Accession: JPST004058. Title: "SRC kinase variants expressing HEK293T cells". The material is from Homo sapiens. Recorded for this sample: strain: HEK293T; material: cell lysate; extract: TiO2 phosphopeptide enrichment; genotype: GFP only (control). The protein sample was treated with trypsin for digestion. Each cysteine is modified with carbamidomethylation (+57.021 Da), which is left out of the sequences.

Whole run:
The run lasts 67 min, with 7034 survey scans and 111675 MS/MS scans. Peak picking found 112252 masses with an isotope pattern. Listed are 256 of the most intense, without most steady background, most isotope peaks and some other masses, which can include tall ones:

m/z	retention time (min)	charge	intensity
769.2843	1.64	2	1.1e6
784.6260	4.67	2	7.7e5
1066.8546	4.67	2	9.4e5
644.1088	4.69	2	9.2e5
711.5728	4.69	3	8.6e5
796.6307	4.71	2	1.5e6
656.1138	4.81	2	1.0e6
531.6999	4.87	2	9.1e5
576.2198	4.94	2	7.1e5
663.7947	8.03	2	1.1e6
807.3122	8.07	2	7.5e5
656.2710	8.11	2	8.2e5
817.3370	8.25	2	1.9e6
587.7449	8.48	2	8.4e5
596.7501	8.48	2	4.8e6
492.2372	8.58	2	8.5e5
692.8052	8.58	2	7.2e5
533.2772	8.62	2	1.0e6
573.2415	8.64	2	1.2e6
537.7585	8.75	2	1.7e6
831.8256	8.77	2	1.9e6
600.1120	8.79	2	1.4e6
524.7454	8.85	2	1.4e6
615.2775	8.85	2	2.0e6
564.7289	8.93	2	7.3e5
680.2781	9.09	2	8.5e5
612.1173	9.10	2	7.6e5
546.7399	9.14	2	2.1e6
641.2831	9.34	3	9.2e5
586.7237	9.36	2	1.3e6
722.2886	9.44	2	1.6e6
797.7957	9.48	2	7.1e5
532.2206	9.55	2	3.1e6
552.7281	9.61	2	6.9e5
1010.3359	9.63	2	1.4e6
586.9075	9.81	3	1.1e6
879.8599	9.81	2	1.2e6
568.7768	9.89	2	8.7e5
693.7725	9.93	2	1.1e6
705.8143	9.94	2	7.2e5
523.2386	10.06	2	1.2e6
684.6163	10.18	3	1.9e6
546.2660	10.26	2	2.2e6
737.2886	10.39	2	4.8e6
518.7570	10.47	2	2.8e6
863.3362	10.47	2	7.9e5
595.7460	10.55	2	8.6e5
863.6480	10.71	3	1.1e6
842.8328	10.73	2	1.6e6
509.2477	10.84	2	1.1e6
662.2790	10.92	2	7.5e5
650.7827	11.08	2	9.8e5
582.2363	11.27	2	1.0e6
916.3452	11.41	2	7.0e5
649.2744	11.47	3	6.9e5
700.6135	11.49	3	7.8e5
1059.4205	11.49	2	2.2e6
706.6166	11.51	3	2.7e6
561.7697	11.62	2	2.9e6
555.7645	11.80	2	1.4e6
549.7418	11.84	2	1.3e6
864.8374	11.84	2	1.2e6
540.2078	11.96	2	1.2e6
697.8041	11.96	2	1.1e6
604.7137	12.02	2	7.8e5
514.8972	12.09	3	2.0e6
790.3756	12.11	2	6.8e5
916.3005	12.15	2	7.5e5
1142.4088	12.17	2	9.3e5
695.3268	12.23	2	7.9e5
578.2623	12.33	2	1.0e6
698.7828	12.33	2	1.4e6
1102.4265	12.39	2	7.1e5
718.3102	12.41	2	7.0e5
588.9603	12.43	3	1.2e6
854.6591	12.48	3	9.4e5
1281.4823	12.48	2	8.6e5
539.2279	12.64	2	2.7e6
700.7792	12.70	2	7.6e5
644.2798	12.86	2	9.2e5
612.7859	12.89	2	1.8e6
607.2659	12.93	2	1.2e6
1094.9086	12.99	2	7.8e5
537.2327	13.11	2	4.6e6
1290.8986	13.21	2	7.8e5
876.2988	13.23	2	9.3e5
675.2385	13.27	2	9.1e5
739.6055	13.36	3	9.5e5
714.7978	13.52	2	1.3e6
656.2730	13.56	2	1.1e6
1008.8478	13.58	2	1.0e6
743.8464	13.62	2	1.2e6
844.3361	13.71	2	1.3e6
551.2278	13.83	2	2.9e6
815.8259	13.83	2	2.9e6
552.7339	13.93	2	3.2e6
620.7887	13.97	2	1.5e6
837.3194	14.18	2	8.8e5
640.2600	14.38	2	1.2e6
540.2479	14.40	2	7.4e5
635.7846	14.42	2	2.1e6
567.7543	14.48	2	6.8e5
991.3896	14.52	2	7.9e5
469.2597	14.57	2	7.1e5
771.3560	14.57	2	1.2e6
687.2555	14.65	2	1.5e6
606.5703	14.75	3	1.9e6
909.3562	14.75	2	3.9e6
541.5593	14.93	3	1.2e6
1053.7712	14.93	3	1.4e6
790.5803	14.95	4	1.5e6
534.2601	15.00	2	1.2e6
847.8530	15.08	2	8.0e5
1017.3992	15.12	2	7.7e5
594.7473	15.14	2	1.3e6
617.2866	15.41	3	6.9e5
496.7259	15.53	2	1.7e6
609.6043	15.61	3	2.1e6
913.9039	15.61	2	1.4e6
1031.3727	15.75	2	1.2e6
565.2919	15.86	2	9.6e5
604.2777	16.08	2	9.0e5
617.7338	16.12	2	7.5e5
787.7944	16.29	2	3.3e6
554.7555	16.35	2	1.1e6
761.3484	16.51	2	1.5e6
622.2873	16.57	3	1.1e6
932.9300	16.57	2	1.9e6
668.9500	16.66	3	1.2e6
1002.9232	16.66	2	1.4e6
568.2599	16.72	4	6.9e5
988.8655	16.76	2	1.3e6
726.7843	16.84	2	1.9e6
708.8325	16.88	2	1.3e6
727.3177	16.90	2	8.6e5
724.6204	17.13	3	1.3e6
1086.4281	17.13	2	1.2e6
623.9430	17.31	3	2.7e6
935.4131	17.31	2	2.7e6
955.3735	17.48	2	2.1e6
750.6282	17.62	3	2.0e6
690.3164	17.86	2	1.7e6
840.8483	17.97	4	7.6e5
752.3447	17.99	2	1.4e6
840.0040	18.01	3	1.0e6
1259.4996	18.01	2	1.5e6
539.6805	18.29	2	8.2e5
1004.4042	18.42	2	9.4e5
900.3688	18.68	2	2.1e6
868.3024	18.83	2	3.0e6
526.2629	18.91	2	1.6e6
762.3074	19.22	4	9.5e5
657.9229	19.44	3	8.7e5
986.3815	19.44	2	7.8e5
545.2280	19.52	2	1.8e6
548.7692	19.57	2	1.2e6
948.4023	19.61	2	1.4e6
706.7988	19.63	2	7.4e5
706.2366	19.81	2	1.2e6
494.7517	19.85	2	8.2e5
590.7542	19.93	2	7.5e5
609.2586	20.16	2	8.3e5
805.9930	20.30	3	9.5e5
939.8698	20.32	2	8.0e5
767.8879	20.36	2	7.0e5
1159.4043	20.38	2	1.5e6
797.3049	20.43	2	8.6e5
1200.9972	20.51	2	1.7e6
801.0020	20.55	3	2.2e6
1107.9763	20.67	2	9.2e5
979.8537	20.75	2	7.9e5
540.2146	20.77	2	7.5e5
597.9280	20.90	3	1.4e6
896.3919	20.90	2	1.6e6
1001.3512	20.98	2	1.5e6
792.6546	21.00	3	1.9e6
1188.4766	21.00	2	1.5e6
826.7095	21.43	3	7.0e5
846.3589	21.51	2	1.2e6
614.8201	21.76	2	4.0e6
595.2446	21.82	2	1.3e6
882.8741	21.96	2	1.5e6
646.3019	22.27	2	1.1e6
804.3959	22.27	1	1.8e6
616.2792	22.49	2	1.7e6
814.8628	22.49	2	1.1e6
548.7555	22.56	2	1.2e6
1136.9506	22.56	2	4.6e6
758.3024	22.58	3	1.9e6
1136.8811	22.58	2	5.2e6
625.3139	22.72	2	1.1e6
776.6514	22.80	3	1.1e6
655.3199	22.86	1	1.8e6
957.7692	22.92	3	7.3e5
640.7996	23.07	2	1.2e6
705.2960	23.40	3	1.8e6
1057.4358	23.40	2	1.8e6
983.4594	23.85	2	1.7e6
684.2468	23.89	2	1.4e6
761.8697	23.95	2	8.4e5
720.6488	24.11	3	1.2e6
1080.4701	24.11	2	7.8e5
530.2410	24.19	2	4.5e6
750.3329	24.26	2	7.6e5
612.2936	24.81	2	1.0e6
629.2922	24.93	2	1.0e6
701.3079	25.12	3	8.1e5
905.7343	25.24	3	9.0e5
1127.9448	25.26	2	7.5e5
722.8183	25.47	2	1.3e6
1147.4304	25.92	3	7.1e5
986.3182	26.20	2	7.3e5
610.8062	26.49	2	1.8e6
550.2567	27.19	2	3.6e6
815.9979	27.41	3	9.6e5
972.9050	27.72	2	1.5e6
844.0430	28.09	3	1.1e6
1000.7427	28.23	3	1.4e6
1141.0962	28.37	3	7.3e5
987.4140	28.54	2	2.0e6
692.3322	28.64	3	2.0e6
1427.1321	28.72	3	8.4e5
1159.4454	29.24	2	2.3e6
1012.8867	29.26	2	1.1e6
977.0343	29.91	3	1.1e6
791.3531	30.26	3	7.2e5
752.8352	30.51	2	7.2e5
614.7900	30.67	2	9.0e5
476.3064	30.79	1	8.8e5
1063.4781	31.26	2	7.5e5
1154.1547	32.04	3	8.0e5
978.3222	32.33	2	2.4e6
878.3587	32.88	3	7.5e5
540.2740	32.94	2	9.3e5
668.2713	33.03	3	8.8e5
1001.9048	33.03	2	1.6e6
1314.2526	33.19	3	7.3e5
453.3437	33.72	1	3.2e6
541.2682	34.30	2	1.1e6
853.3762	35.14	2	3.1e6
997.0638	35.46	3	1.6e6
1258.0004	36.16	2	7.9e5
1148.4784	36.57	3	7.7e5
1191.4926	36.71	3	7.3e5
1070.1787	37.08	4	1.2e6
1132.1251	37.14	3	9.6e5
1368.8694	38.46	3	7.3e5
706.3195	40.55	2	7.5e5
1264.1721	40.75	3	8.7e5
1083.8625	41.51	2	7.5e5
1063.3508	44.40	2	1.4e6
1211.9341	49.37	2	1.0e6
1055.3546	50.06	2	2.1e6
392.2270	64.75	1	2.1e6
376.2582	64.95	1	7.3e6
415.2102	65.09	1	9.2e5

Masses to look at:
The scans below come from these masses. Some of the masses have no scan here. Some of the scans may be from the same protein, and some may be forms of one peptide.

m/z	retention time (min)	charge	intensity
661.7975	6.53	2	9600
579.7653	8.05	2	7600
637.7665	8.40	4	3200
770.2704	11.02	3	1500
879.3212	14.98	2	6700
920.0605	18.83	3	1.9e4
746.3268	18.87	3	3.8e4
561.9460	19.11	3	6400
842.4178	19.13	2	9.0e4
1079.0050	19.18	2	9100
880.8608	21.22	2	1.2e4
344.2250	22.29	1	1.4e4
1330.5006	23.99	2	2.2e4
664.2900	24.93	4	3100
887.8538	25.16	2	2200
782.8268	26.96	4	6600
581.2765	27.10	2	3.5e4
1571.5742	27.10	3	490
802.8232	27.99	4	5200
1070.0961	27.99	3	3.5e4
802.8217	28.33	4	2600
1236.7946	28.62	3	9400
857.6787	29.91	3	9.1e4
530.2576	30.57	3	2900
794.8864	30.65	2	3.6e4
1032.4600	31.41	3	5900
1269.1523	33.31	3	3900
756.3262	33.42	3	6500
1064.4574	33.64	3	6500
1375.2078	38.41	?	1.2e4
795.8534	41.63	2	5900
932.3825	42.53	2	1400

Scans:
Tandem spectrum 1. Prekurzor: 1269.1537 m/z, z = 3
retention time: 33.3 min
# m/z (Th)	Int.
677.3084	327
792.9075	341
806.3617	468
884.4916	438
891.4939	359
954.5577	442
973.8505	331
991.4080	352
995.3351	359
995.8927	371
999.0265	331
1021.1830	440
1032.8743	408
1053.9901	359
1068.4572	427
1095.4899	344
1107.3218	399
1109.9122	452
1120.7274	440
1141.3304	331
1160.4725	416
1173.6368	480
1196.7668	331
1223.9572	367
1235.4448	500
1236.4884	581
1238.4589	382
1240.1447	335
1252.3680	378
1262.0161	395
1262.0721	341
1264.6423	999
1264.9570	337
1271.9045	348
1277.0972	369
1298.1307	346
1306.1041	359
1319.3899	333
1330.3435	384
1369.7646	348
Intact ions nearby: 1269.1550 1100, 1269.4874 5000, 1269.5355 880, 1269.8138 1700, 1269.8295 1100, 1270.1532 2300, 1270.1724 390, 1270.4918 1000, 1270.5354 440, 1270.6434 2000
Identified fragments: 677.31 (y6); 806.36 (y7); 995.34 (y16(2+)); 1236.49 (precursor-98(3+))
Candidates, best first:
1. GEKEEEEEEEEEINIYAVT(ph)EEES(ph)DEEGSQEK (prob. 50%)
2. GEKEEEEEEEEEINIY(ph)AVTEEES(ph)DEEGSQEK (prob. 5%)
These differ only in where the modification sits.
Source protein: Pre-mRNA-splicing factor ISY1 homolog (ISY1, Q9ULR0), if the peptide is right

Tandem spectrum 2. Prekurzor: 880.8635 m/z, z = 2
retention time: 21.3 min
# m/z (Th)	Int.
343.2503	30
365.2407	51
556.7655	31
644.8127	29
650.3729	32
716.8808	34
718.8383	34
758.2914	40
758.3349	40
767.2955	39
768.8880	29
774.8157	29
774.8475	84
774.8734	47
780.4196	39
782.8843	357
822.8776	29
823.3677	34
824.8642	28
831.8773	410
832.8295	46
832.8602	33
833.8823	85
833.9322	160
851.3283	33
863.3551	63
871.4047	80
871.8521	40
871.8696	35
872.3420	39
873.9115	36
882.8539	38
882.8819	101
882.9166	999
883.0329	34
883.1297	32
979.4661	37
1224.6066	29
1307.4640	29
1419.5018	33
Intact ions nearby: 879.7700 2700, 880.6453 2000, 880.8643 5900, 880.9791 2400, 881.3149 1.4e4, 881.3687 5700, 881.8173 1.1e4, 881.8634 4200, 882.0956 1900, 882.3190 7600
Identified fragments: 758.29 (y12-18(2+)); 767.30 (y12(2+)); 774.85 (y13-98(2+)); 831.88 (precursor-98(2+)); 871.85 (precursor-18(2+)); 872.34 (precursor-17(2+))
Candidates, best first:
1. NIVQHT(ph)TDS(ph)SLEEK (prob. 15%)
2. NIVQHT(ph)TDSS(ph)LEEK (prob. 15%)
3. NIVQHTT(ph)DSS(ph)LEEK (prob. 10%)
4. NIVQHTT(ph)DS(ph)SLEEK (prob. 10%)
These differ only in where the modification sits.
Source protein: ESF1 homolog (ESF1, Q9H501), if the peptide is right

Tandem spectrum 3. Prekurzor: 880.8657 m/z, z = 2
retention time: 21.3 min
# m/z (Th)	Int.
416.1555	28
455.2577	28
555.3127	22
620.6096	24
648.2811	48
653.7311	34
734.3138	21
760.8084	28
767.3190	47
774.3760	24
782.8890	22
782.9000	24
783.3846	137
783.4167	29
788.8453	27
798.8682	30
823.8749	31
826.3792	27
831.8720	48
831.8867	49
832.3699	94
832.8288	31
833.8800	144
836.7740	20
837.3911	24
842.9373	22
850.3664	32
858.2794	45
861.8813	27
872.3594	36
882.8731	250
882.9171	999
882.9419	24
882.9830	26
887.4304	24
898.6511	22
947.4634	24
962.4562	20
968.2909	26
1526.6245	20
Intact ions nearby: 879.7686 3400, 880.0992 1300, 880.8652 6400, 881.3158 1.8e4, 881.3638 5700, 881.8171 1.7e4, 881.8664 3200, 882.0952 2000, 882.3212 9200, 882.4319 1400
Identified fragments: 455.26 (b4); 653.73 (y10(2+)); 831.87 (precursor-98(2+)); 832.37 (precursor-98(2+) M+1); 872.36 (precursor-17(2+))
Candidates, best first:
1. NIVQHT(ph)TDS(ph)SLEEK (prob. 15%)
2. NIVQHT(ph)TDSS(ph)LEEK (prob. 15%)
3. NIVQHTTDS(ph)S(ph)LEEK (prob. 10%)
4. NIVQHTT(ph)DSS(ph)LEEK (prob. 10%)
These differ only in where the modification sits.
Source protein: ESF1 homolog (ESF1, Q9H501), if the peptide is right

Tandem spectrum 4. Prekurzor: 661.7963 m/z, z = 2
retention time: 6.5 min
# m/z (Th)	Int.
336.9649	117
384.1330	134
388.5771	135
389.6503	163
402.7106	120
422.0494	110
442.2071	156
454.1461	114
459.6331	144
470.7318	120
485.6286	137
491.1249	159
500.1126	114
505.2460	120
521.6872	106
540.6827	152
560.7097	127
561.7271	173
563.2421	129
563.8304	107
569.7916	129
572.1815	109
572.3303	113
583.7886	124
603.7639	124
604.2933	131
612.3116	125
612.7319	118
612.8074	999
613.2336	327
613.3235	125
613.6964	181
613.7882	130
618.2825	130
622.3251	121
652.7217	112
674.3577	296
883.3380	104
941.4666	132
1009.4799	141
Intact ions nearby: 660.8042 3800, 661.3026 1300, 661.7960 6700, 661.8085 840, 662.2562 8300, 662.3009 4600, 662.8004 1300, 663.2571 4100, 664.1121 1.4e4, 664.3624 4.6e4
Identified fragments: 470.73 (y8(2+)); 505.25 (y9-98(2+)); 612.81 (precursor-98(2+)); 618.28 (y10(2+)); 674.36 (y6); 1009.48 (y9-98)
Candidates, best first:
1. SKS(ph)HESQLGNR (prob. 90%)
Source protein: Kinase suppressor of Ras 1 (KSR1, Q8IVT5)

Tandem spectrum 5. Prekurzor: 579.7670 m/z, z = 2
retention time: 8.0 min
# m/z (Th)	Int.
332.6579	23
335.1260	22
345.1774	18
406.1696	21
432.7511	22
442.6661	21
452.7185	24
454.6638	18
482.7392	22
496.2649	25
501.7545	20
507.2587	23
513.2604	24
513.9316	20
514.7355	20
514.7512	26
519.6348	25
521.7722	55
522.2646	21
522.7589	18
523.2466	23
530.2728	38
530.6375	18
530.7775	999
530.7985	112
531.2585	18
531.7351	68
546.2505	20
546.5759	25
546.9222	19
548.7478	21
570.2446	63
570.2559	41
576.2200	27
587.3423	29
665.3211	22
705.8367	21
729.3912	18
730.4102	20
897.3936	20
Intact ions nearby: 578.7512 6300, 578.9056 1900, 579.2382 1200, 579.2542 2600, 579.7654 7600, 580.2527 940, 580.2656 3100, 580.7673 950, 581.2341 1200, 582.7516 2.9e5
Identified fragments: 496.26 (y9(2+)); 530.78 (precursor-98(2+)); 897.39 (b8)
Candidates, best first:
1. S(ph)RSTNTAVSR (prob. 35%)
2. SRS(ph)TNTAVSR (prob. 10%)
These differ only in where the modification sits.
Source protein: Arginine and glutamate-rich protein 1 (ARGLU1, Q9NWB6), if the peptide is right

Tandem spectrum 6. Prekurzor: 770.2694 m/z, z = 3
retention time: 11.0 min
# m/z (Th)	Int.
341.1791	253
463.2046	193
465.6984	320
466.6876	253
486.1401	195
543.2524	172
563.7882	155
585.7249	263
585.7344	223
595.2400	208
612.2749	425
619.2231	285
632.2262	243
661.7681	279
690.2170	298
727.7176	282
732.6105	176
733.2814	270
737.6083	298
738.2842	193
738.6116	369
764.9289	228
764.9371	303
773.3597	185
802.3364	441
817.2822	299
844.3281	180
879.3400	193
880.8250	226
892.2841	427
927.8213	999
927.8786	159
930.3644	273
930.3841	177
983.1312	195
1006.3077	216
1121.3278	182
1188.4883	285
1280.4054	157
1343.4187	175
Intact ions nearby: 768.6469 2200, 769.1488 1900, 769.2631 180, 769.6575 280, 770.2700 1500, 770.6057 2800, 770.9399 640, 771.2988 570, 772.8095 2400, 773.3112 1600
Identified fragments: 465.70 (b8(2+)); 543.25 (b5); 585.73 (b10-18(2+)); 690.22 (y11(2+)); 737.61 (precursor-98(3+)); 930.38 (b8); 1006.31 (y8); 1121.33 (y9); 1188.49 (b10)
Candidates, best first:
1. RGAEEEEEEEDDDS(ph)GEEM(ox)K (prob. 60%)
Source protein: Dematin (DMTN, Q08495), if the peptide is right

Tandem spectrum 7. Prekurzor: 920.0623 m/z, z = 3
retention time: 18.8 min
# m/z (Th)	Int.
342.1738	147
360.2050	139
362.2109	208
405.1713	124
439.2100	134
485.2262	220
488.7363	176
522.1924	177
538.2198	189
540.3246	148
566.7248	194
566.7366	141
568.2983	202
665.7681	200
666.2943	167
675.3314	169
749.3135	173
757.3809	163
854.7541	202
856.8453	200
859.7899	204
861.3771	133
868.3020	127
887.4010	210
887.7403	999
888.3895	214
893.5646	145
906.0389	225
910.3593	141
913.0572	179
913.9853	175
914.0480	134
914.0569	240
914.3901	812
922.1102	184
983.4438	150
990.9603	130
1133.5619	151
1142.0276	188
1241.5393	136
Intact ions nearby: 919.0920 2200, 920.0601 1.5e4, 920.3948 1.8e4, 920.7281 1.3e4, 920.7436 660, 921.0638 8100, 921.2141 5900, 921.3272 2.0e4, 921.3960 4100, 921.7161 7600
Identified fragments: no assignments
Candidates, best first: none found

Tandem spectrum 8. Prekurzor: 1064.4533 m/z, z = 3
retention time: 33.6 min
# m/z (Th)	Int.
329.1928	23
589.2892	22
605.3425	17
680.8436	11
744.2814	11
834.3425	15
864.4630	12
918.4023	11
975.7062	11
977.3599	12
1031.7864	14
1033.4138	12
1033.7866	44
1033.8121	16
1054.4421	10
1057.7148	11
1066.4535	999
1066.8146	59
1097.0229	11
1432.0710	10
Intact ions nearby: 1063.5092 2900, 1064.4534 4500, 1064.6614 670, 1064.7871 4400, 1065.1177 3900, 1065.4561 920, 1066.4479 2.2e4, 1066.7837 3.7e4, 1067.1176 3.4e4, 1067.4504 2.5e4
Identified fragments: 329.19 (y3); 605.34 (y5); 680.84 (y13(2+)); 834.34 (b7); 1031.79 (precursor-98(3+)); 1432.07 (b26(2+))
Candidates, best first:
1. RTCETGEPMEAES(ph)GDTSSEGPAQVYLPGR (prob. 20%)
2. RTCETGEPMEAESGDTSS(ph)EGPAQVYLPGR (prob. 15%)
3. RTCETGEPMEAESGDTS(ph)SEGPAQVYLPGR (prob. 10%)
4. RTCETGEPMEAESGDT(ph)SSEGPAQVYLPGR (prob. 10%)
These differ only in where the modification sits.
Source protein: Glutamate-rich WD repeat-containing protein 1 (GRWD1, Q9BQ67), if the peptide is right

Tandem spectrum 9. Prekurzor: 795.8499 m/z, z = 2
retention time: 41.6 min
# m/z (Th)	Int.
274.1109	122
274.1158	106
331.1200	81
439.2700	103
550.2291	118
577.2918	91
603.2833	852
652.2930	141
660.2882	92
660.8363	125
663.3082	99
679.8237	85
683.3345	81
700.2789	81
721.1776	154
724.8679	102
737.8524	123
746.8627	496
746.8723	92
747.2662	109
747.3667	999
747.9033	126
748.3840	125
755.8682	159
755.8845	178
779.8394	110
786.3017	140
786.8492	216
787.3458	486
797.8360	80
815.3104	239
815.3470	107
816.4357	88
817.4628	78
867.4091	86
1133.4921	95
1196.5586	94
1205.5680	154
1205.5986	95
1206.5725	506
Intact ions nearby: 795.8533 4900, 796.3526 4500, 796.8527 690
Identified fragments: 550.23 (y4); 663.31 (y5); 700.28 (b6); 746.86 (precursor-98(2+)); 786.85 (precursor-18(2+)); 787.35 (precursor-17(2+)); 815.31 (b7); 1196.56 (y10)
Candidates, best first:
1. ARS(ph)GTFDLLEMDR (prob. 90%)
Source protein: 4'-phosphopantetheine phosphatase (PANK4, Q9NVE7)

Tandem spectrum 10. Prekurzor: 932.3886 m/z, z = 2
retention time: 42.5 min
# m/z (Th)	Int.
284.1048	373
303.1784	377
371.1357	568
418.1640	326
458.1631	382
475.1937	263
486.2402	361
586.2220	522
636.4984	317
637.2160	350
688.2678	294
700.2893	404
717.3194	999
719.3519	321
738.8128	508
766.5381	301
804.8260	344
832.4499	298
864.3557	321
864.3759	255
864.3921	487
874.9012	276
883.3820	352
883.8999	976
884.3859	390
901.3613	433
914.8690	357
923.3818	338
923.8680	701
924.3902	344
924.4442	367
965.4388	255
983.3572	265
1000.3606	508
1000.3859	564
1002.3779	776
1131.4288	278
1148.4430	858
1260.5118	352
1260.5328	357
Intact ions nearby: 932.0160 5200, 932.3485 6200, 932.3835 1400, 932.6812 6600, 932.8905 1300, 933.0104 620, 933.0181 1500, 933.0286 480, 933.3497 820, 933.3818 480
Identified fragments: 303.18 (y2); 371.14 (b3-18); 458.16 (b4-18); 586.22 (b5-18); 700.29 (b6-17); 717.32 (b6); 864.39 (b7); 923.38 (precursor-18(2+)); 923.87 (precursor-17(2+)); 965.44 (b8); 983.36 (y8-17); 1260.53 (y10)
Candidates, best first:
1. DSWSQLFTEDS(ph)QGQR (prob. 90%)
Source protein: Aurora kinase A- and ninein-interacting protein (AUNIP, Q9H7T9)

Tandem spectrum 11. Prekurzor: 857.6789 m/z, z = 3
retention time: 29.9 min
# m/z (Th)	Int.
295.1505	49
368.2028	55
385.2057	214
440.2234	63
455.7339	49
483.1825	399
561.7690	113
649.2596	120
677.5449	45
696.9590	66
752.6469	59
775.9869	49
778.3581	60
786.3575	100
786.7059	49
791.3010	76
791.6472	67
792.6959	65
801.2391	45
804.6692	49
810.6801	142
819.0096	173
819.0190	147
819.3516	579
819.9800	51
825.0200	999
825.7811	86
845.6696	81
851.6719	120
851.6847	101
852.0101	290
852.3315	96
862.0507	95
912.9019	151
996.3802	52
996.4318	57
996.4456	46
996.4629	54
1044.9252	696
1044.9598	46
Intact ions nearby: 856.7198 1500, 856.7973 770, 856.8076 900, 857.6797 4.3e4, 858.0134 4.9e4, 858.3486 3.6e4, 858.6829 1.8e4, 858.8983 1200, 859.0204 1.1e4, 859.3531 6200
Identified fragments: 385.21 (b4-98); 483.18 (b4); 561.77 (y9(2+)); 649.26 (b6-98); 819.98 (y20(3+)); 825.02 (precursor-98(3+)); 851.67 (precursor-18(3+)); 852.01 (precursor-17(3+)); 912.90 (y15(2+)); 996.38 (y16(2+)); 1044.93 (y17(2+))
Candidates, best first:
1. LSTT(ph)PS(ph)PTSS(ph)LHEDGVEDFRR (prob. 15%)
2. LSTT(ph)PS(ph)PTS(ph)SLHEDGVEDFRR (prob. 15%)
3. LS(ph)TTPS(ph)PTSS(ph)LHEDGVEDFRR (prob. 5%)
4. LS(ph)TTPS(ph)PTS(ph)SLHEDGVEDFRR (prob. 5%)
These differ only in where the modification sits.
Source protein: TOX high mobility group box family member 4 (TOX4, O94842), if the peptide is right

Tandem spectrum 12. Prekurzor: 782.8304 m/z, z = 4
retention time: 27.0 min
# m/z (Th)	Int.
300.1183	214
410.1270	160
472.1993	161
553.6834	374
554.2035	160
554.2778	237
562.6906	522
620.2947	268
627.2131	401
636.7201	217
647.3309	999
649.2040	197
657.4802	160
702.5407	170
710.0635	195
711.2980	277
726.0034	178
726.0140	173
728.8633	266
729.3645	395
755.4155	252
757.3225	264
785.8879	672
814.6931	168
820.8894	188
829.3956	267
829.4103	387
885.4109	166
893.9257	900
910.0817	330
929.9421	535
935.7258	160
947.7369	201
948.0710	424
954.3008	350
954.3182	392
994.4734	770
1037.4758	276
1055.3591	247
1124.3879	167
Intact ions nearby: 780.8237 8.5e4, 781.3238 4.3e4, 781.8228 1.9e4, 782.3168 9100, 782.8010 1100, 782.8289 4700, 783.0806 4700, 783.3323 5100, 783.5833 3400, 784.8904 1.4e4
Identified fragments: 554.28 (y9(2+)); 647.33 (y11(2+)); 728.86 (y12(2+)); 729.36 (y12(2+) M+1); 785.89 (y13(2+)); 820.89 (y14-17(2+)); 829.40 (y14(2+)); 885.41 (y15-17(2+)); 893.93 (y15(2+)); 947.74 (y25(3+)); 948.07 (y25(3+) M+1); 954.30 (b9); 1037.48 (y18(2+)); 1055.36 (b10); 1124.39 (b11-18)
Candidates, best first:
1. GTEPS(ph)TDGETSEAESNYSVSEHHDTILR (prob. 45%)
2. GTEPST(ph)DGETSEAESNYSVSEHHDTILR (prob. 20%)
3. GT(ph)EPSTDGETSEAESNYSVSEHHDTILR (prob. 15%)
4. GTEPSTDGET(ph)SEAESNYSVSEHHDTILR (prob. 10%)
These differ only in where the modification sits.
Source protein: Deoxynucleotidyltransferase terminal-interacting protein 2 (DNTTIP2, Q5QJE6)

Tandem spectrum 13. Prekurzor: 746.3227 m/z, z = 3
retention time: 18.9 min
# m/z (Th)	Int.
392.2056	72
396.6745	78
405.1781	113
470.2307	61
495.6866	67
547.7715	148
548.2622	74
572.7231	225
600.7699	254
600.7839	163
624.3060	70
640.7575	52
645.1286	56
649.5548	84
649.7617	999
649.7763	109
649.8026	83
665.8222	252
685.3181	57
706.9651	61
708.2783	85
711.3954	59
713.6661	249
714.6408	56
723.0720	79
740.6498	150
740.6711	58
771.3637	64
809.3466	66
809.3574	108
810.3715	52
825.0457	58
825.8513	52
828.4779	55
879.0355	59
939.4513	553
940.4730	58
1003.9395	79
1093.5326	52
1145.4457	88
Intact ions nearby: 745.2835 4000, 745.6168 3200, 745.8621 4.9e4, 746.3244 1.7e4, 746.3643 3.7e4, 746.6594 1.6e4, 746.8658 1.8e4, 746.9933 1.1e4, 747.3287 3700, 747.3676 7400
Identified fragments: 396.67 (y7-17(2+)); 405.18 (y7(2+)); 470.23 (b9(2+)); 495.69 (y8(2+)); 572.72 (y10(2+)); 600.77 (y12-98(2+)); 624.31 (b13(2+)); 640.76 (y12-18(2+)); 649.76 (y12(2+)); 665.82 (b14-98(2+)); 713.67 (precursor-98(3+)); 740.65 (precursor-17(3+)); 771.36 (b7); 809.36 (y7); 825.85 (y16(2+)); 939.45 (b9); 1003.94 (y19(2+)); 1093.53 (b11)
Candidates, best first:
1. TEEARPSPAPGPGT(ph)PTGT(ph)PTR (prob. 65%)
2. TEEARPSPAPGPGT(ph)PTGTPT(ph)R (prob. 15%)
3. TEEARPSPAPGPGT(ph)PT(ph)GTPTR (prob. 10%)
These differ only in where the modification sits.
Source protein: TBC1 domain family member 10B (TBC1D10B, Q4KMP7)

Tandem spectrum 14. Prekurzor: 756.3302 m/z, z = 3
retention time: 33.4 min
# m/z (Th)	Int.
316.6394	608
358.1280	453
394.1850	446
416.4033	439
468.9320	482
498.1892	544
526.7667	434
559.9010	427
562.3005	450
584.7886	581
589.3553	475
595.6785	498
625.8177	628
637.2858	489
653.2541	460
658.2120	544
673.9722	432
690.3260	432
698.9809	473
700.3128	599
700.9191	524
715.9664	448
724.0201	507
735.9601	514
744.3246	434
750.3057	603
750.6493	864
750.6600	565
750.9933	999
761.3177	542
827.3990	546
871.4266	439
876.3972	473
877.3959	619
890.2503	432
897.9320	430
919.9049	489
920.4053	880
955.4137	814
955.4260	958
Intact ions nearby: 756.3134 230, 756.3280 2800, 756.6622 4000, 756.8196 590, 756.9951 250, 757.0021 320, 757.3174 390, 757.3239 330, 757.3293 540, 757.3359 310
Identified fragments: 498.19 (b6-18); 562.30 (y10(2+)); 698.98 (y19(3+)); 750.65 (precursor-17(3+)); 827.40 (y15-98(2+)); 876.40 (y15(2+)); 919.90 (y16(2+)); 920.41 (y16(2+) M+1); 955.43 (y17(2+))
Candidates, best first:
1. N(deam)GGQASS(ph)SPNYEGPLHSLQSR (prob. 25%)
2. NGGQASSSPNYEGPLHS(ph)LQSR picked at isotope +1 (prob. 15%)
3. NGGQASSSPNYEGPLHSLQS(ph)R picked at isotope +1 (prob. 5%)
Source protein: Isoform SEF2-1A of Transcription factor 4 (TCF4, P15884-2) (or a close relative), if the peptide is right

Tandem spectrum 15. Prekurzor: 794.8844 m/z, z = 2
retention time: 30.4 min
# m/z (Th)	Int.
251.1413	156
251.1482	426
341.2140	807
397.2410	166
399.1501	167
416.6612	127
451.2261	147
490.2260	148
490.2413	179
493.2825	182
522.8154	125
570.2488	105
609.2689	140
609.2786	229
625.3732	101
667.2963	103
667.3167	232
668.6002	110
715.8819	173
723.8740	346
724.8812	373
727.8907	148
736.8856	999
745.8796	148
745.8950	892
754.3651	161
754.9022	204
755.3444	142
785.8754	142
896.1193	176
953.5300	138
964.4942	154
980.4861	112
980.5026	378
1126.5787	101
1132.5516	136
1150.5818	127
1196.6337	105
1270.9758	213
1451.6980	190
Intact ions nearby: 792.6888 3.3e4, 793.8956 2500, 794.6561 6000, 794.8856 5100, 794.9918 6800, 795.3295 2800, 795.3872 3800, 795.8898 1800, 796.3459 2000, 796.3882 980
Identified fragments: 251.15 (b2); 341.21 (y3); 451.23 (b4); 609.27 (y5); 667.30 (b6); 745.90 (precursor-98(2+)); 785.88 (precursor-18(2+)); 953.53 (y9-98); 980.50 (b9); 1150.58 (b11-98); 1451.70 (y13)
Candidates, best first:
1. HLAESESLLTS(ph)PPK (prob. 95%)
Source protein: E3 ubiquitin-protein ligase TRIP12 (TRIP12, Q14669)

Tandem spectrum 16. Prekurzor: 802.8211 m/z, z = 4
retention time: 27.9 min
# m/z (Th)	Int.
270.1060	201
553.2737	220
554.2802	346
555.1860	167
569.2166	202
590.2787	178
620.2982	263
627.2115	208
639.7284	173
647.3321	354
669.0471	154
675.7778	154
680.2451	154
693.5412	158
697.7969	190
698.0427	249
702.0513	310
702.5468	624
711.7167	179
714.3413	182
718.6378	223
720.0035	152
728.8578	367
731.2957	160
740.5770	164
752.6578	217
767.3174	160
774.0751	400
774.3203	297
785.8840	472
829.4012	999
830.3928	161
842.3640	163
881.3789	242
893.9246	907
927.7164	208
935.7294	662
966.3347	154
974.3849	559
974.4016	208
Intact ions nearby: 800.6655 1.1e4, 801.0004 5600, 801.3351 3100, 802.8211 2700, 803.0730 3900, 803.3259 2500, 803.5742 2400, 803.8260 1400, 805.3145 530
Identified fragments: 270.11 (b3-18); 553.27 (y14(3+)); 554.28 (y9(2+)); 647.33 (y11(2+)); 718.64 (y18(3+)); 728.86 (y12(2+)); 785.88 (y13(2+)); 829.40 (y14(2+)); 893.92 (y15(2+)); 974.38 (y25(3+))
Candidates, best first:
1. GTEPS(ph)TDGETS(ph)EAESNYSVSEHHDTILR (prob. 15%)
2. GT(ph)EPSTDGETS(ph)EAESNYSVSEHHDTILR (prob. 15%)
3. GT(ph)EPS(ph)TDGETSEAESNYSVSEHHDTILR (prob. 10%)
4. GTEPST(ph)DGETS(ph)EAESNYSVSEHHDTILR (prob. 10%)
These differ only in where the modification sits.
Source protein: Deoxynucleotidyltransferase terminal-interacting protein 2 (DNTTIP2, Q5QJE6), if the peptide is right

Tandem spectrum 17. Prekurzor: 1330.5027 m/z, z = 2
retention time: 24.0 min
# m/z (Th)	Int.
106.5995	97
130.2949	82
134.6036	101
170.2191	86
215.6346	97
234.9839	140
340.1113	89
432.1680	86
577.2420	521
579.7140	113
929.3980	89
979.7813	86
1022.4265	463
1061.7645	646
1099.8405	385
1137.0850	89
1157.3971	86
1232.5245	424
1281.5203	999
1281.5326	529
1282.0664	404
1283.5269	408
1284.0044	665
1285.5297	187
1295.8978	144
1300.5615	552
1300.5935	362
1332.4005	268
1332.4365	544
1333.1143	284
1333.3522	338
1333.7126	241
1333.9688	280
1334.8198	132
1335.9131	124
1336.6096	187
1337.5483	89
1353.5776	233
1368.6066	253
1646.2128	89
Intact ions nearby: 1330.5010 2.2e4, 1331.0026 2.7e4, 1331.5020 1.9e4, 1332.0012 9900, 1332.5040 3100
Identified fragments: 577.24 (y5); 1022.43 (b8); 1281.52 (precursor-98(2+)); 1337.55 (b11); 1368.61 (b12-98)
Candidates, best first:
1. RLPALS(ph)HS(ph)EGEEDEDEEEDEGK (prob. 60%)
Source protein: Peregrin (BRPF1, P55201), if the peptide is right

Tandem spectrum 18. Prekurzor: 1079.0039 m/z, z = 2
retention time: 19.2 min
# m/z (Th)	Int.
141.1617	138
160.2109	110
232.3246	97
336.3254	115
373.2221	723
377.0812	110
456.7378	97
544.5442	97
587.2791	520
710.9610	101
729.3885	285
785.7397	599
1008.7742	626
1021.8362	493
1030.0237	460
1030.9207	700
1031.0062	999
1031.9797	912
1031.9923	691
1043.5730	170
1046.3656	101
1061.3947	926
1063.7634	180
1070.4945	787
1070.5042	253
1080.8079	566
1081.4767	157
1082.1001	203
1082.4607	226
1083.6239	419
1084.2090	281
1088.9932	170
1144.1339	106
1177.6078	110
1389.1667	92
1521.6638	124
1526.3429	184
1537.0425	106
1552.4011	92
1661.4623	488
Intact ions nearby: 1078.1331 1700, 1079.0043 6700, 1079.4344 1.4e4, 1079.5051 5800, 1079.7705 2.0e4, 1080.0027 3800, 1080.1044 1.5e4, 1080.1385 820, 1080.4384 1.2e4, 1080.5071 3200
Identified fragments: 373.22 (y3); 587.28 (b5); 729.39 (y7); 1030.02 (precursor-98(2+)); 1070.49 (precursor-17(2+))
Candidates, best first:
1. TEEARPS(ph)PAPGPGTPTGTPTR (prob. 50%)
2. TEEARPSPAPGPGT(ph)PTGTPTR (prob. 10%)
These differ only in where the modification sits.
Source protein: TBC1 domain family member 10B (TBC1D10B, Q4KMP7), if the peptide is right

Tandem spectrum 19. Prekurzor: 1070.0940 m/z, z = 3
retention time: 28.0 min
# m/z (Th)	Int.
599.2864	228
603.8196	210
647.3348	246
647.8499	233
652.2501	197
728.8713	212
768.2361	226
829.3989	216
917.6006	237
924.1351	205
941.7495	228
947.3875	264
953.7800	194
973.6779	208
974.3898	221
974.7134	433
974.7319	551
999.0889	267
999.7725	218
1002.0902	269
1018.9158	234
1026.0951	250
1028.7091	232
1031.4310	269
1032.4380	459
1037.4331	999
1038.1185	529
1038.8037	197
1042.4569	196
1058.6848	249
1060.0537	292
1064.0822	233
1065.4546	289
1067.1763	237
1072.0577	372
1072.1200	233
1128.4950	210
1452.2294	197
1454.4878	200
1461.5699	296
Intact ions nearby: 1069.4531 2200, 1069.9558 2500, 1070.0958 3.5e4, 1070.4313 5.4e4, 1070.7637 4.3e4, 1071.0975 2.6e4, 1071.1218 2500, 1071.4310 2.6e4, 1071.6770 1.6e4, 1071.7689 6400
Identified fragments: 603.82 (y10(2+)); 647.33 (y11(2+)); 728.87 (y12(2+)); 768.24 (b7); 829.40 (y14(2+)); 974.39 (y25(3+)); 974.73 (y25(3+) M+1); 1037.43 (precursor-98(3+)); 1064.08 (precursor-18(3+))
Candidates, best first:
1. GTEPS(ph)TDGETS(ph)EAESNYSVSEHHDTILR (prob. 15%)
2. GT(ph)EPSTDGETS(ph)EAESNYSVSEHHDTILR (prob. 5%)
3. GTEPS(ph)TDGET(ph)SEAESNYSVSEHHDTILR (prob. 5%)
4. GTEPST(ph)DGETS(ph)EAESNYSVSEHHDTILR (prob. 5%)
These differ only in where the modification sits.
Source protein: Deoxynucleotidyltransferase terminal-interacting protein 2 (DNTTIP2, Q5QJE6), if the peptide is right

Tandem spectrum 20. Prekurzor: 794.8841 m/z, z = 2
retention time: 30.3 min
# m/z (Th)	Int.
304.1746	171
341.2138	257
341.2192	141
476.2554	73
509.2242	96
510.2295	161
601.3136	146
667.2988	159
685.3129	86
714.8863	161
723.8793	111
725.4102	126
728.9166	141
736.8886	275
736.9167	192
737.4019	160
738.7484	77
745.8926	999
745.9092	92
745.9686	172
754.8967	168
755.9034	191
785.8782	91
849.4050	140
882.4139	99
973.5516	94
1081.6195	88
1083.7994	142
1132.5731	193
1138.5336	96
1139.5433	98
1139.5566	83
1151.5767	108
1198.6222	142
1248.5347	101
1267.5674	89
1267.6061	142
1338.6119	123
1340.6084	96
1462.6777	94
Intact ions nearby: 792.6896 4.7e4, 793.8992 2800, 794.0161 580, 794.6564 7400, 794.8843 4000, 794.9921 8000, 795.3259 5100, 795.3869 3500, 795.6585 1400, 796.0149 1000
Identified fragments: 304.17 (b3-18); 341.22 (y3); 667.30 (b6); 745.89 (precursor-98(2+)); 785.88 (precursor-18(2+)); 849.41 (b8-18); 1138.53 (y10); 1139.54 (y10 M+1); 1248.53 (b11); 1267.57 (y11); 1338.61 (y12)
Candidates, best first:
1. HLAESESLLTS(ph)PPK (prob. 50%)
2. HLAESES(ph)LLTSPPK (prob. 30%)
3. HLAESESLLT(ph)SPPK (prob. 5%)
These differ only in where the modification sits.
Source protein: E3 ubiquitin-protein ligase TRIP12 (TRIP12, Q14669)

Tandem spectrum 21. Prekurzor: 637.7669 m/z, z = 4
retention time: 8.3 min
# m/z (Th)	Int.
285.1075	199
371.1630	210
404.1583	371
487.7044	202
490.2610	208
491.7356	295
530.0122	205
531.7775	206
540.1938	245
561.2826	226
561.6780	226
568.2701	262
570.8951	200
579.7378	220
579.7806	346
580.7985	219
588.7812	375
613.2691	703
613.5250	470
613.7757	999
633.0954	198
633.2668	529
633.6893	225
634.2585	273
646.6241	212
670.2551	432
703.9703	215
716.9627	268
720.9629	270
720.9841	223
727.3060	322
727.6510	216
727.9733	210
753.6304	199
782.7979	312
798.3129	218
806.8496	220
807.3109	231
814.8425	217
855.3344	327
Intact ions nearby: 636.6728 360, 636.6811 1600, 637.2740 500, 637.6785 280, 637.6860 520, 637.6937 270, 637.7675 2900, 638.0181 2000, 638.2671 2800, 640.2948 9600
Identified fragments: 371.16 (b7(2+)); 404.16 (y7(2+)); 613.27 (precursor-98(4+)); 613.53 (precursor-98(4+) M+1); 613.78 (precursor-98(4+) M+2); 633.27 (precursor-18(4+)); 670.26 (y6); 703.97 (b21(3+)); 782.80 (y14(2+)); 806.85 (b16(2+)); 807.31 (y7)
Candidates, best first:
1. RSHSDASVGSHSSTESEHGSSS(ph)PR (prob. 45%)
2. RSHSDASVGSHSSTESEHGSS(ph)SPR (prob. 30%)
3. RSHSDASVGSHSSTESEHGS(ph)SSPR (prob. 10%)
These differ only in where the modification sits.
Source protein: Dynamin-binding protein (DNMBP, Q6XZF7)

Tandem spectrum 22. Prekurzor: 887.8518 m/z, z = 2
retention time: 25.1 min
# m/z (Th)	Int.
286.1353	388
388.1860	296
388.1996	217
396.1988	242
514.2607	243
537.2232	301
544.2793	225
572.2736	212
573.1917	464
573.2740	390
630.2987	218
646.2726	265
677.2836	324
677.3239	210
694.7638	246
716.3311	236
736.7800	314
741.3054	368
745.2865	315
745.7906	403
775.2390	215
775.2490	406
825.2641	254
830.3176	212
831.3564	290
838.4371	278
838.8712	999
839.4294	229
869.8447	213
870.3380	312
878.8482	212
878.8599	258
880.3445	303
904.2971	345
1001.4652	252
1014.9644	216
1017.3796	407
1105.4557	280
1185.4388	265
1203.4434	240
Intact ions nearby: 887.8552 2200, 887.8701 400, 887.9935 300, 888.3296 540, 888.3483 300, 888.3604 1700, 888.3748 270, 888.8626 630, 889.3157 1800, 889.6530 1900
Identified fragments: 286.14 (b3); 388.19 (y4-98); 572.27 (b6); 573.19 (y5); 677.28 (y7-98); 694.76 (y13(2+)); 736.78 (y14-17(2+)); 741.31 (b8-17); 745.29 (y14(2+)); 745.79 (y14(2+) M+1); 775.25 (y7); 838.87 (precursor-98(2+)); 878.85 (precursor-18(2+)); 904.30 (y8); 1017.38 (y9); 1105.46 (y11-98); 1185.44 (y11-18); 1203.44 (y11)
Candidates, best first:
1. DGLTNAGELESDSGS(ph)DK (prob. 75%)
2. DGLTNAGELESDS(ph)GSDK (prob. 20%)
These differ only in where the modification sits.
Source protein: Polycomb complex protein BMI-1 (BMI1, P35226)

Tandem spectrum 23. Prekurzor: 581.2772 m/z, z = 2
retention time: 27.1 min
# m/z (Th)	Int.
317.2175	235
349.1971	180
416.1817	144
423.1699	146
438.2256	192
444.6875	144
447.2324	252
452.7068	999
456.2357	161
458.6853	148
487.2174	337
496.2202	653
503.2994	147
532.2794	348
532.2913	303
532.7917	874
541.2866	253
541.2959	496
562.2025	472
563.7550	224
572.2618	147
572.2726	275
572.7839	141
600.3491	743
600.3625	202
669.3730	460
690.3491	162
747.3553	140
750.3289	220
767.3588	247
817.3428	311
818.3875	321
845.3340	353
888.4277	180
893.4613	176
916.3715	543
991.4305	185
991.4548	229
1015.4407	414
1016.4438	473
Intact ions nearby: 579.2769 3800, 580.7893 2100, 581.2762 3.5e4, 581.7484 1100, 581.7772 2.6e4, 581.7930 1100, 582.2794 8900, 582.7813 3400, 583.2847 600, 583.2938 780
Identified fragments: 317.22 (y3); 423.17 (b7(2+)); 447.23 (y8-98(2+)); 452.71 (y7(2+)); 458.69 (b8(2+)); 487.22 (y8-18(2+)); 496.22 (y8(2+)); 503.30 (y4); 532.29 (precursor-98(2+)); 562.20 (b5); 572.27 (precursor-18(2+)); 600.35 (y5); 669.37 (y6-98); 747.36 (b7-98); 750.33 (y6-17); 817.34 (a7); 818.39 (b8-98); 845.33 (b7); 893.46 (y8-98); 916.37 (b8); 991.43 (y8); 1015.44 (b9); 1016.44 (b9 M+1)
Candidates, best first:
1. GLSHS(ph)PWAVK (prob. 99%)
Source protein: Lymphokine-activated killer T-cell-originated protein kinase (PBK, Q96KB5)

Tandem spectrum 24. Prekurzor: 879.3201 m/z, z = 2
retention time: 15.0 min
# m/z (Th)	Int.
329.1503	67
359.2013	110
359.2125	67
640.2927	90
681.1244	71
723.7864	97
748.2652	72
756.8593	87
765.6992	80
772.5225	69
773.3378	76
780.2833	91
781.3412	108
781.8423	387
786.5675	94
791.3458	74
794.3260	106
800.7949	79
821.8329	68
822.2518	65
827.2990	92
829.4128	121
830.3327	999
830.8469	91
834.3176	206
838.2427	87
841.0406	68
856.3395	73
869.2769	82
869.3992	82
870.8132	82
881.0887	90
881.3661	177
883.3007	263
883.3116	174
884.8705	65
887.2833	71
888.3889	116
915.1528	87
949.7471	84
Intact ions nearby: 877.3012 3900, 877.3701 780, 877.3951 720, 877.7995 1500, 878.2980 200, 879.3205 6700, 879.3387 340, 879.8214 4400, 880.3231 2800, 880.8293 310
Identified fragments: 723.79 (y12(2+)); 827.30 (y7); 830.33 (precursor-98(2+)); 870.81 (precursor-17(2+))
Candidates, best first:
1. S(ph)SGYHYGVSSCEGCK (prob. 50%)
2. SS(ph)GYHYGVSSCEGCK (prob. 5%)
These differ only in where the modification sits.
Source protein: Retinoic acid receptor gamma (RARG, P13631), if the peptide is right

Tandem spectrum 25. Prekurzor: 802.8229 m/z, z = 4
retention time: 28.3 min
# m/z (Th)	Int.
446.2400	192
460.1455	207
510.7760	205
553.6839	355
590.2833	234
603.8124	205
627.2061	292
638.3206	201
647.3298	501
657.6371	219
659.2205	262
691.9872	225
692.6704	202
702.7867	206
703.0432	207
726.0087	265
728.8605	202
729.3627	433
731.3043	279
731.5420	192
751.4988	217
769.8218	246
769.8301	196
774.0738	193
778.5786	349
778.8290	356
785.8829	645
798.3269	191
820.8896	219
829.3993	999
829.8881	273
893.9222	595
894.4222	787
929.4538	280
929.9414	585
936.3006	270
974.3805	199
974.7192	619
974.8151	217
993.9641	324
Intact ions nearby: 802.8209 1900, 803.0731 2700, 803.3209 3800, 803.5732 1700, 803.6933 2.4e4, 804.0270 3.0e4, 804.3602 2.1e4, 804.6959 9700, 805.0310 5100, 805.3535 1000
Identified fragments: 446.24 (y7(2+)); 603.81 (y10(2+)); 638.32 (y11-18(2+)); 647.33 (y11(2+)); 691.99 (y18(3+)); 728.86 (y12(2+)); 785.88 (y13(2+)); 798.33 (precursor-18(4+)); 820.89 (y14-17(2+)); 829.40 (y14(2+)); 893.92 (y15(2+)); 894.42 (y15(2+) M+1); 936.30 (b9-98); 974.38 (y25(3+)); 974.72 (y25(3+) M+1); 993.96 (y17(2+))
Candidates, best first:
1. GTEPS(ph)T(ph)DGETSEAESNYSVSEHHDTILR (prob. 20%)
2. GTEPS(ph)TDGETS(ph)EAESNYSVSEHHDTILR (prob. 20%)
3. GT(ph)EPS(ph)TDGETSEAESNYSVSEHHDTILR (prob. 15%)
4. GTEPS(ph)TDGET(ph)SEAESNYSVSEHHDTILR (prob. 10%)
These differ only in where the modification sits.
Source protein: Deoxynucleotidyltransferase terminal-interacting protein 2 (DNTTIP2, Q5QJE6), if the peptide is right

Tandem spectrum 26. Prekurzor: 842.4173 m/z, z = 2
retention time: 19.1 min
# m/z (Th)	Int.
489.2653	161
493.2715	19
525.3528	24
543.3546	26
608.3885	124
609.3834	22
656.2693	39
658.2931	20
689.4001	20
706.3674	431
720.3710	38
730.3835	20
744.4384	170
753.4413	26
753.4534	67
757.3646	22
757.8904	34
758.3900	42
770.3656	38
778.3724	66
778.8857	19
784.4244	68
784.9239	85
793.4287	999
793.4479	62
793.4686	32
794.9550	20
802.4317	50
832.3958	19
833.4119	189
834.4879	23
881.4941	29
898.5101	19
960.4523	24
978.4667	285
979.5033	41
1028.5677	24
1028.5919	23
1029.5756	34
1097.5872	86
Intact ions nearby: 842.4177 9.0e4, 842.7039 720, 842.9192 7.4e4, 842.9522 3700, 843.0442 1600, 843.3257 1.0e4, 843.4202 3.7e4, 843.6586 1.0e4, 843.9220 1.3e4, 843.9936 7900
Identified fragments: 489.27 (y5); 525.35 (b5); 608.39 (b6-98); 656.27 (y6); 658.29 (y11(2+)); 706.37 (b6); 720.37 (b14-98(2+)); 757.36 (y13(2+)); 793.43 (precursor-98(2+)); 833.41 (precursor-18(2+)); 960.45 (y9-18); 978.47 (y9); 1028.57 (b9); 1097.59 (b10-98)
Candidates, best first:
1. VAVVRT(ph)PPKS(ph)PSSAK (prob. 98%)
Source protein: Microtubule-associated protein tau (MAPT, P10636)

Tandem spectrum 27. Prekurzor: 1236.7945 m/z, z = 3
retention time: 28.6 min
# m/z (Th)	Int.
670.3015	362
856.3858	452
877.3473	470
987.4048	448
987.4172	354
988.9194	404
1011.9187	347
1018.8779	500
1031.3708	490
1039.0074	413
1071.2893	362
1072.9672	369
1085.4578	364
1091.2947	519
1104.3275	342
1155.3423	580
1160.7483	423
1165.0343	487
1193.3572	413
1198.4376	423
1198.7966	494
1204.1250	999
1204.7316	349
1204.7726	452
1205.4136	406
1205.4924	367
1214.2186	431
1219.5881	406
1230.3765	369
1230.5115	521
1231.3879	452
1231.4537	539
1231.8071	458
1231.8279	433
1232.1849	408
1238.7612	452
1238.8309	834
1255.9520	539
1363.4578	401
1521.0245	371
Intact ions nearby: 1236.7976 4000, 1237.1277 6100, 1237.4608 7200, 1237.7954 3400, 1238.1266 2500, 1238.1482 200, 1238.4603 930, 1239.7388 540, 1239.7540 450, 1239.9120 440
Identified fragments: 670.30 (y6); 856.39 (y7); 877.35 (y15-18(2+)); 1085.46 (y9); 1204.13 (precursor-98(3+)); 1363.46 (b11)
Candidates, best first:
1. IANS(ph)NNMNKS(ph)ESDQEDNDDINDNDWSYGSEK (prob. 20%)
2. IANS(ph)NNMNKSES(ph)DQEDNDDINDNDWSYGSEK (prob. 20%)
3. IANSNNMNKS(ph)ES(ph)DQEDNDDINDNDWSYGSEK (prob. 15%)
These differ only in where the modification sits.
Source protein: Ataxin-7-like protein 3 (ATXN7L3, Q14CW9), if the peptide is right

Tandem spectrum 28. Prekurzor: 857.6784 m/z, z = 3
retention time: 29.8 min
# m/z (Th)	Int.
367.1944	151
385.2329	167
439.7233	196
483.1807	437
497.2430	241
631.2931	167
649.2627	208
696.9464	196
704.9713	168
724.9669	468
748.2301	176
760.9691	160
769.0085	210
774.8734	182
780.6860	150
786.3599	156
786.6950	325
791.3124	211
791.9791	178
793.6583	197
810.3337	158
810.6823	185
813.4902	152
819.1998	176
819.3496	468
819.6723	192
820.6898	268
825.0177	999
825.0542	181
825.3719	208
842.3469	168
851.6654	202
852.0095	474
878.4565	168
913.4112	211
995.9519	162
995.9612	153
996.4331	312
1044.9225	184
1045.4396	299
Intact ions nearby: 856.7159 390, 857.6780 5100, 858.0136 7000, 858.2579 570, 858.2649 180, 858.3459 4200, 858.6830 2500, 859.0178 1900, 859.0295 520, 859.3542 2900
Identified fragments: 439.72 (y7(2+)); 483.18 (b4); 497.24 (y8(2+)); 649.26 (b6-98); 825.02 (precursor-98(3+)); 851.67 (precursor-18(3+)); 852.01 (precursor-17(3+)); 878.46 (y7); 995.95 (y17-98(2+)); 1044.92 (y17(2+))
Candidates, best first:
1. LSTT(ph)PS(ph)PTSS(ph)LHEDGVEDFRR (prob. 10%)
2. LSTT(ph)PS(ph)PTS(ph)SLHEDGVEDFRR (prob. 5%)
3. LS(ph)TTPS(ph)PTSS(ph)LHEDGVEDFRR (prob. 5%)
4. LS(ph)TTPS(ph)PTS(ph)SLHEDGVEDFRR (prob. 5%)
These differ only in where the modification sits.
Source protein: TOX high mobility group box family member 4 (TOX4, O94842), if the peptide is right

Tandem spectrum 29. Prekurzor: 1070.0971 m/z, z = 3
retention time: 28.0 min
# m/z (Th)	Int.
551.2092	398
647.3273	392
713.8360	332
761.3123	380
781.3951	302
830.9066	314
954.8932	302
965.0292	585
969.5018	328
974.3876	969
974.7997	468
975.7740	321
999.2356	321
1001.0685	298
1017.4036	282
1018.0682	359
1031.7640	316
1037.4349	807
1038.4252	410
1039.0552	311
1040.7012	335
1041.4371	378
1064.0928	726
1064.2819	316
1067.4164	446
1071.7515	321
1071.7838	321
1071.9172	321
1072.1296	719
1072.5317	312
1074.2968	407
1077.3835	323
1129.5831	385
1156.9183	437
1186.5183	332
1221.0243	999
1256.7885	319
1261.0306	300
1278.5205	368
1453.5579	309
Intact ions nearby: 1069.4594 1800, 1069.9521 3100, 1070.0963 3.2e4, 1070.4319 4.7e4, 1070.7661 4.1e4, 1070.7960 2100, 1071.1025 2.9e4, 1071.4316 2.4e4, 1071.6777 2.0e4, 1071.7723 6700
Identified fragments: no assignments
Candidates, best first: not identified

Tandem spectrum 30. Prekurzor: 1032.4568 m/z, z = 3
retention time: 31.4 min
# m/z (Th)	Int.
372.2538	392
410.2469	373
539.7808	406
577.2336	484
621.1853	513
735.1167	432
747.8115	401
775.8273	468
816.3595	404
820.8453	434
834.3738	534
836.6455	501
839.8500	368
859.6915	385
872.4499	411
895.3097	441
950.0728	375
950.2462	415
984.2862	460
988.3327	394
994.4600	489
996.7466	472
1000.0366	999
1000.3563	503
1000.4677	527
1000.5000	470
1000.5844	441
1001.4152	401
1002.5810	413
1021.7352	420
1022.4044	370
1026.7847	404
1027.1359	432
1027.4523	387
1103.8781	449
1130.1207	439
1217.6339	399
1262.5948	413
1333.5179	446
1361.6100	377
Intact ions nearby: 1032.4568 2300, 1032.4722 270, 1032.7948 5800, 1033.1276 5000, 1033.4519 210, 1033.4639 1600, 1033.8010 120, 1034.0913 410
Identified fragments: no assignments
Candidates, best first: no reliable match

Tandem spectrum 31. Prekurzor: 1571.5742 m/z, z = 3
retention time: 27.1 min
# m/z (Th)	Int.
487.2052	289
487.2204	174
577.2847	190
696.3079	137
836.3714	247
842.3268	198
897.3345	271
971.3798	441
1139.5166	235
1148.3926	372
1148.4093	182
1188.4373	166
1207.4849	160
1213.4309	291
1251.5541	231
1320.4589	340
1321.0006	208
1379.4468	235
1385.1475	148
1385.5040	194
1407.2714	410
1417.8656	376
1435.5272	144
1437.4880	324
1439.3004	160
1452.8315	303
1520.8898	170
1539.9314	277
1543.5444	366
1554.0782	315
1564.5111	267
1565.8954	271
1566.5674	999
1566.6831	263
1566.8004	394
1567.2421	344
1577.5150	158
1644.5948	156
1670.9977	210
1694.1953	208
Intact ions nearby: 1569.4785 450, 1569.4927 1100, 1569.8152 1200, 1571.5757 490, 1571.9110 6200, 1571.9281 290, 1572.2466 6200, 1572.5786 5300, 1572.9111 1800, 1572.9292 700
Identified fragments: 487.21 (b4); 577.28 (y5); 842.33 (b7); 971.38 (b8); 1188.44 (y10); 1320.46 (y22(2+)); 1385.50 (y12-17); 1435.53 (y24(2+)); 1543.54 (y26(2+)); 1565.90 (precursor-17(3+))
Candidates, best first:
1. VEEEPEEEPEETAEDTTEDTEQDEDEEM(ox)DVGT(ph)DEEEETAK (prob. 50%)
2. VEEEPEEEPEETAEDTTEDTEQDEDEEM(ox)DVGTDEEEET(ph)AK (prob. 5%)
These differ only in where the modification sits.
Source protein: Endoplasmin (HSP90B1, P14625), if the peptide is right

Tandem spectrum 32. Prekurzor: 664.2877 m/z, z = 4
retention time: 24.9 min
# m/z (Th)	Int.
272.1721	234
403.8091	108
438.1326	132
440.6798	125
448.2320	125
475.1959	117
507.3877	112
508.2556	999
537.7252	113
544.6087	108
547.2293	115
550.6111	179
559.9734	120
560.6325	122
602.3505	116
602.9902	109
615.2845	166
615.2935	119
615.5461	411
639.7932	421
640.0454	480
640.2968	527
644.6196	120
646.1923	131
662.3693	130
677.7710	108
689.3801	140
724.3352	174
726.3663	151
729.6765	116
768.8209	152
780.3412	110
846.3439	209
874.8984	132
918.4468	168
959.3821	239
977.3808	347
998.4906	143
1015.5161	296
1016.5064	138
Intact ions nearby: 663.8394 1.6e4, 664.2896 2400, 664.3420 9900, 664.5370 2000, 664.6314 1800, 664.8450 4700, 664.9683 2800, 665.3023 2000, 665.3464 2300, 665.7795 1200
Identified fragments: no assignments
Candidates, best first: unassigned

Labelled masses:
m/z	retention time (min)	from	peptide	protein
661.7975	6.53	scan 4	SKS(ph)HESQLGNR	KSR1
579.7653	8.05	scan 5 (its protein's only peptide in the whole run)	S(ph)RSTNTAVSR (only a guess)	ARGLU1, if the peptide is right (rests on one peptide)
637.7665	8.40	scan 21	RSHSDASVGSHSSTESEHGSSS(ph)PR (site uncertain)	DNMBP
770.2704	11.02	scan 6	RGAEEEEEEEDDDS(ph)GEEM(ox)K (uncertain)	DMTN, if the peptide is right
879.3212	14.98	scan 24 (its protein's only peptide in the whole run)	S(ph)SGYHYGVSSCEGCK (uncertain)	RARG, if the peptide is right (rests on one peptide)
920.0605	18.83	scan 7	unknown	-
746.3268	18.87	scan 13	TEEARPSPAPGPGT(ph)PTGT(ph)PTR (site uncertain)	TBC1D10B
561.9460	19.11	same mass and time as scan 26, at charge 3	VAVVRT(ph)PPKS(ph)PSSAK	MAPT
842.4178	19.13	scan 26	VAVVRT(ph)PPKS(ph)PSSAK	MAPT
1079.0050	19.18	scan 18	TEEARPS(ph)PAPGPGTPTGTPTR (uncertain)	TBC1D10B, if the peptide is right
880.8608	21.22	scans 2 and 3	NIVQHT(ph)TDS(ph)SLEEK (only a guess)	ESF1, if the peptide is right
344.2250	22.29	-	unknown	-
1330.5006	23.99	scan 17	RLPALS(ph)HS(ph)EGEEDEDEEEDEGK (uncertain)	BRPF1, if the peptide is right
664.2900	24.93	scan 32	unknown	-
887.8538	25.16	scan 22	DGLTNAGELESDSGS(ph)DK (site uncertain)	BMI1
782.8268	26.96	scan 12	GTEPS(ph)TDGETSEAESNYSVSEHHDTILR (site uncertain)	DNTTIP2
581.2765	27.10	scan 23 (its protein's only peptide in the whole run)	GLSHS(ph)PWAVK	PBK (rests on one peptide)
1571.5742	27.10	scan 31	VEEEPEEEPEETAEDTTEDTEQDEDEEM(ox)DVGT(ph)DEEEETAK (uncertain)	HSP90B1, if the peptide is right
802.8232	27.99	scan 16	GTEPS(ph)TDGETS(ph)EAESNYSVSEHHDTILR (only a guess)	DNTTIP2, if the peptide is right
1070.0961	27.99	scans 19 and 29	GTEPS(ph)TDGETS(ph)EAESNYSVSEHHDTILR (only a guess)	DNTTIP2, if the peptide is right
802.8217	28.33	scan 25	GTEPS(ph)T(ph)DGETSEAESNYSVSEHHDTILR (only a guess)	DNTTIP2, if the peptide is right
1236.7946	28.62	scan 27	IANS(ph)NNMNKS(ph)ESDQEDNDDINDNDWSYGSEK (only a guess)	ATXN7L3, if the peptide is right
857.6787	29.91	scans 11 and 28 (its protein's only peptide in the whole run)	LSTT(ph)PS(ph)PTSS(ph)LHEDGVEDFRR (only a guess)	TOX4, if the peptide is right (rests on one peptide)
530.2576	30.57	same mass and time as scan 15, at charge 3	HLAESESLLTS(ph)PPK	TRIP12
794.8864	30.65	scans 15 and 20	HLAESESLLTS(ph)PPK	TRIP12
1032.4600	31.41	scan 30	unknown	-
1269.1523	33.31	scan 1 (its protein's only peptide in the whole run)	GEKEEEEEEEEEINIYAVT(ph)EEES(ph)DEEGSQEK (only a guess)	ISY1, if the peptide is right (rests on one peptide)
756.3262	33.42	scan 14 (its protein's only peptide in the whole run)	N(deam)GGQASS(ph)SPNYEGPLHSLQSR (only a guess)	TCF4 (or a close relative), if the peptide is right (rests on one peptide)
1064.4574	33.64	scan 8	RTCETGEPMEAES(ph)GDTSSEGPAQVYLPGR (only a guess)	GRWD1, if the peptide is right
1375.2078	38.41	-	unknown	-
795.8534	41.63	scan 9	ARS(ph)GTFDLLEMDR	PANK4
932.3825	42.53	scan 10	DSWSQLFTEDS(ph)QGQR	AUNIP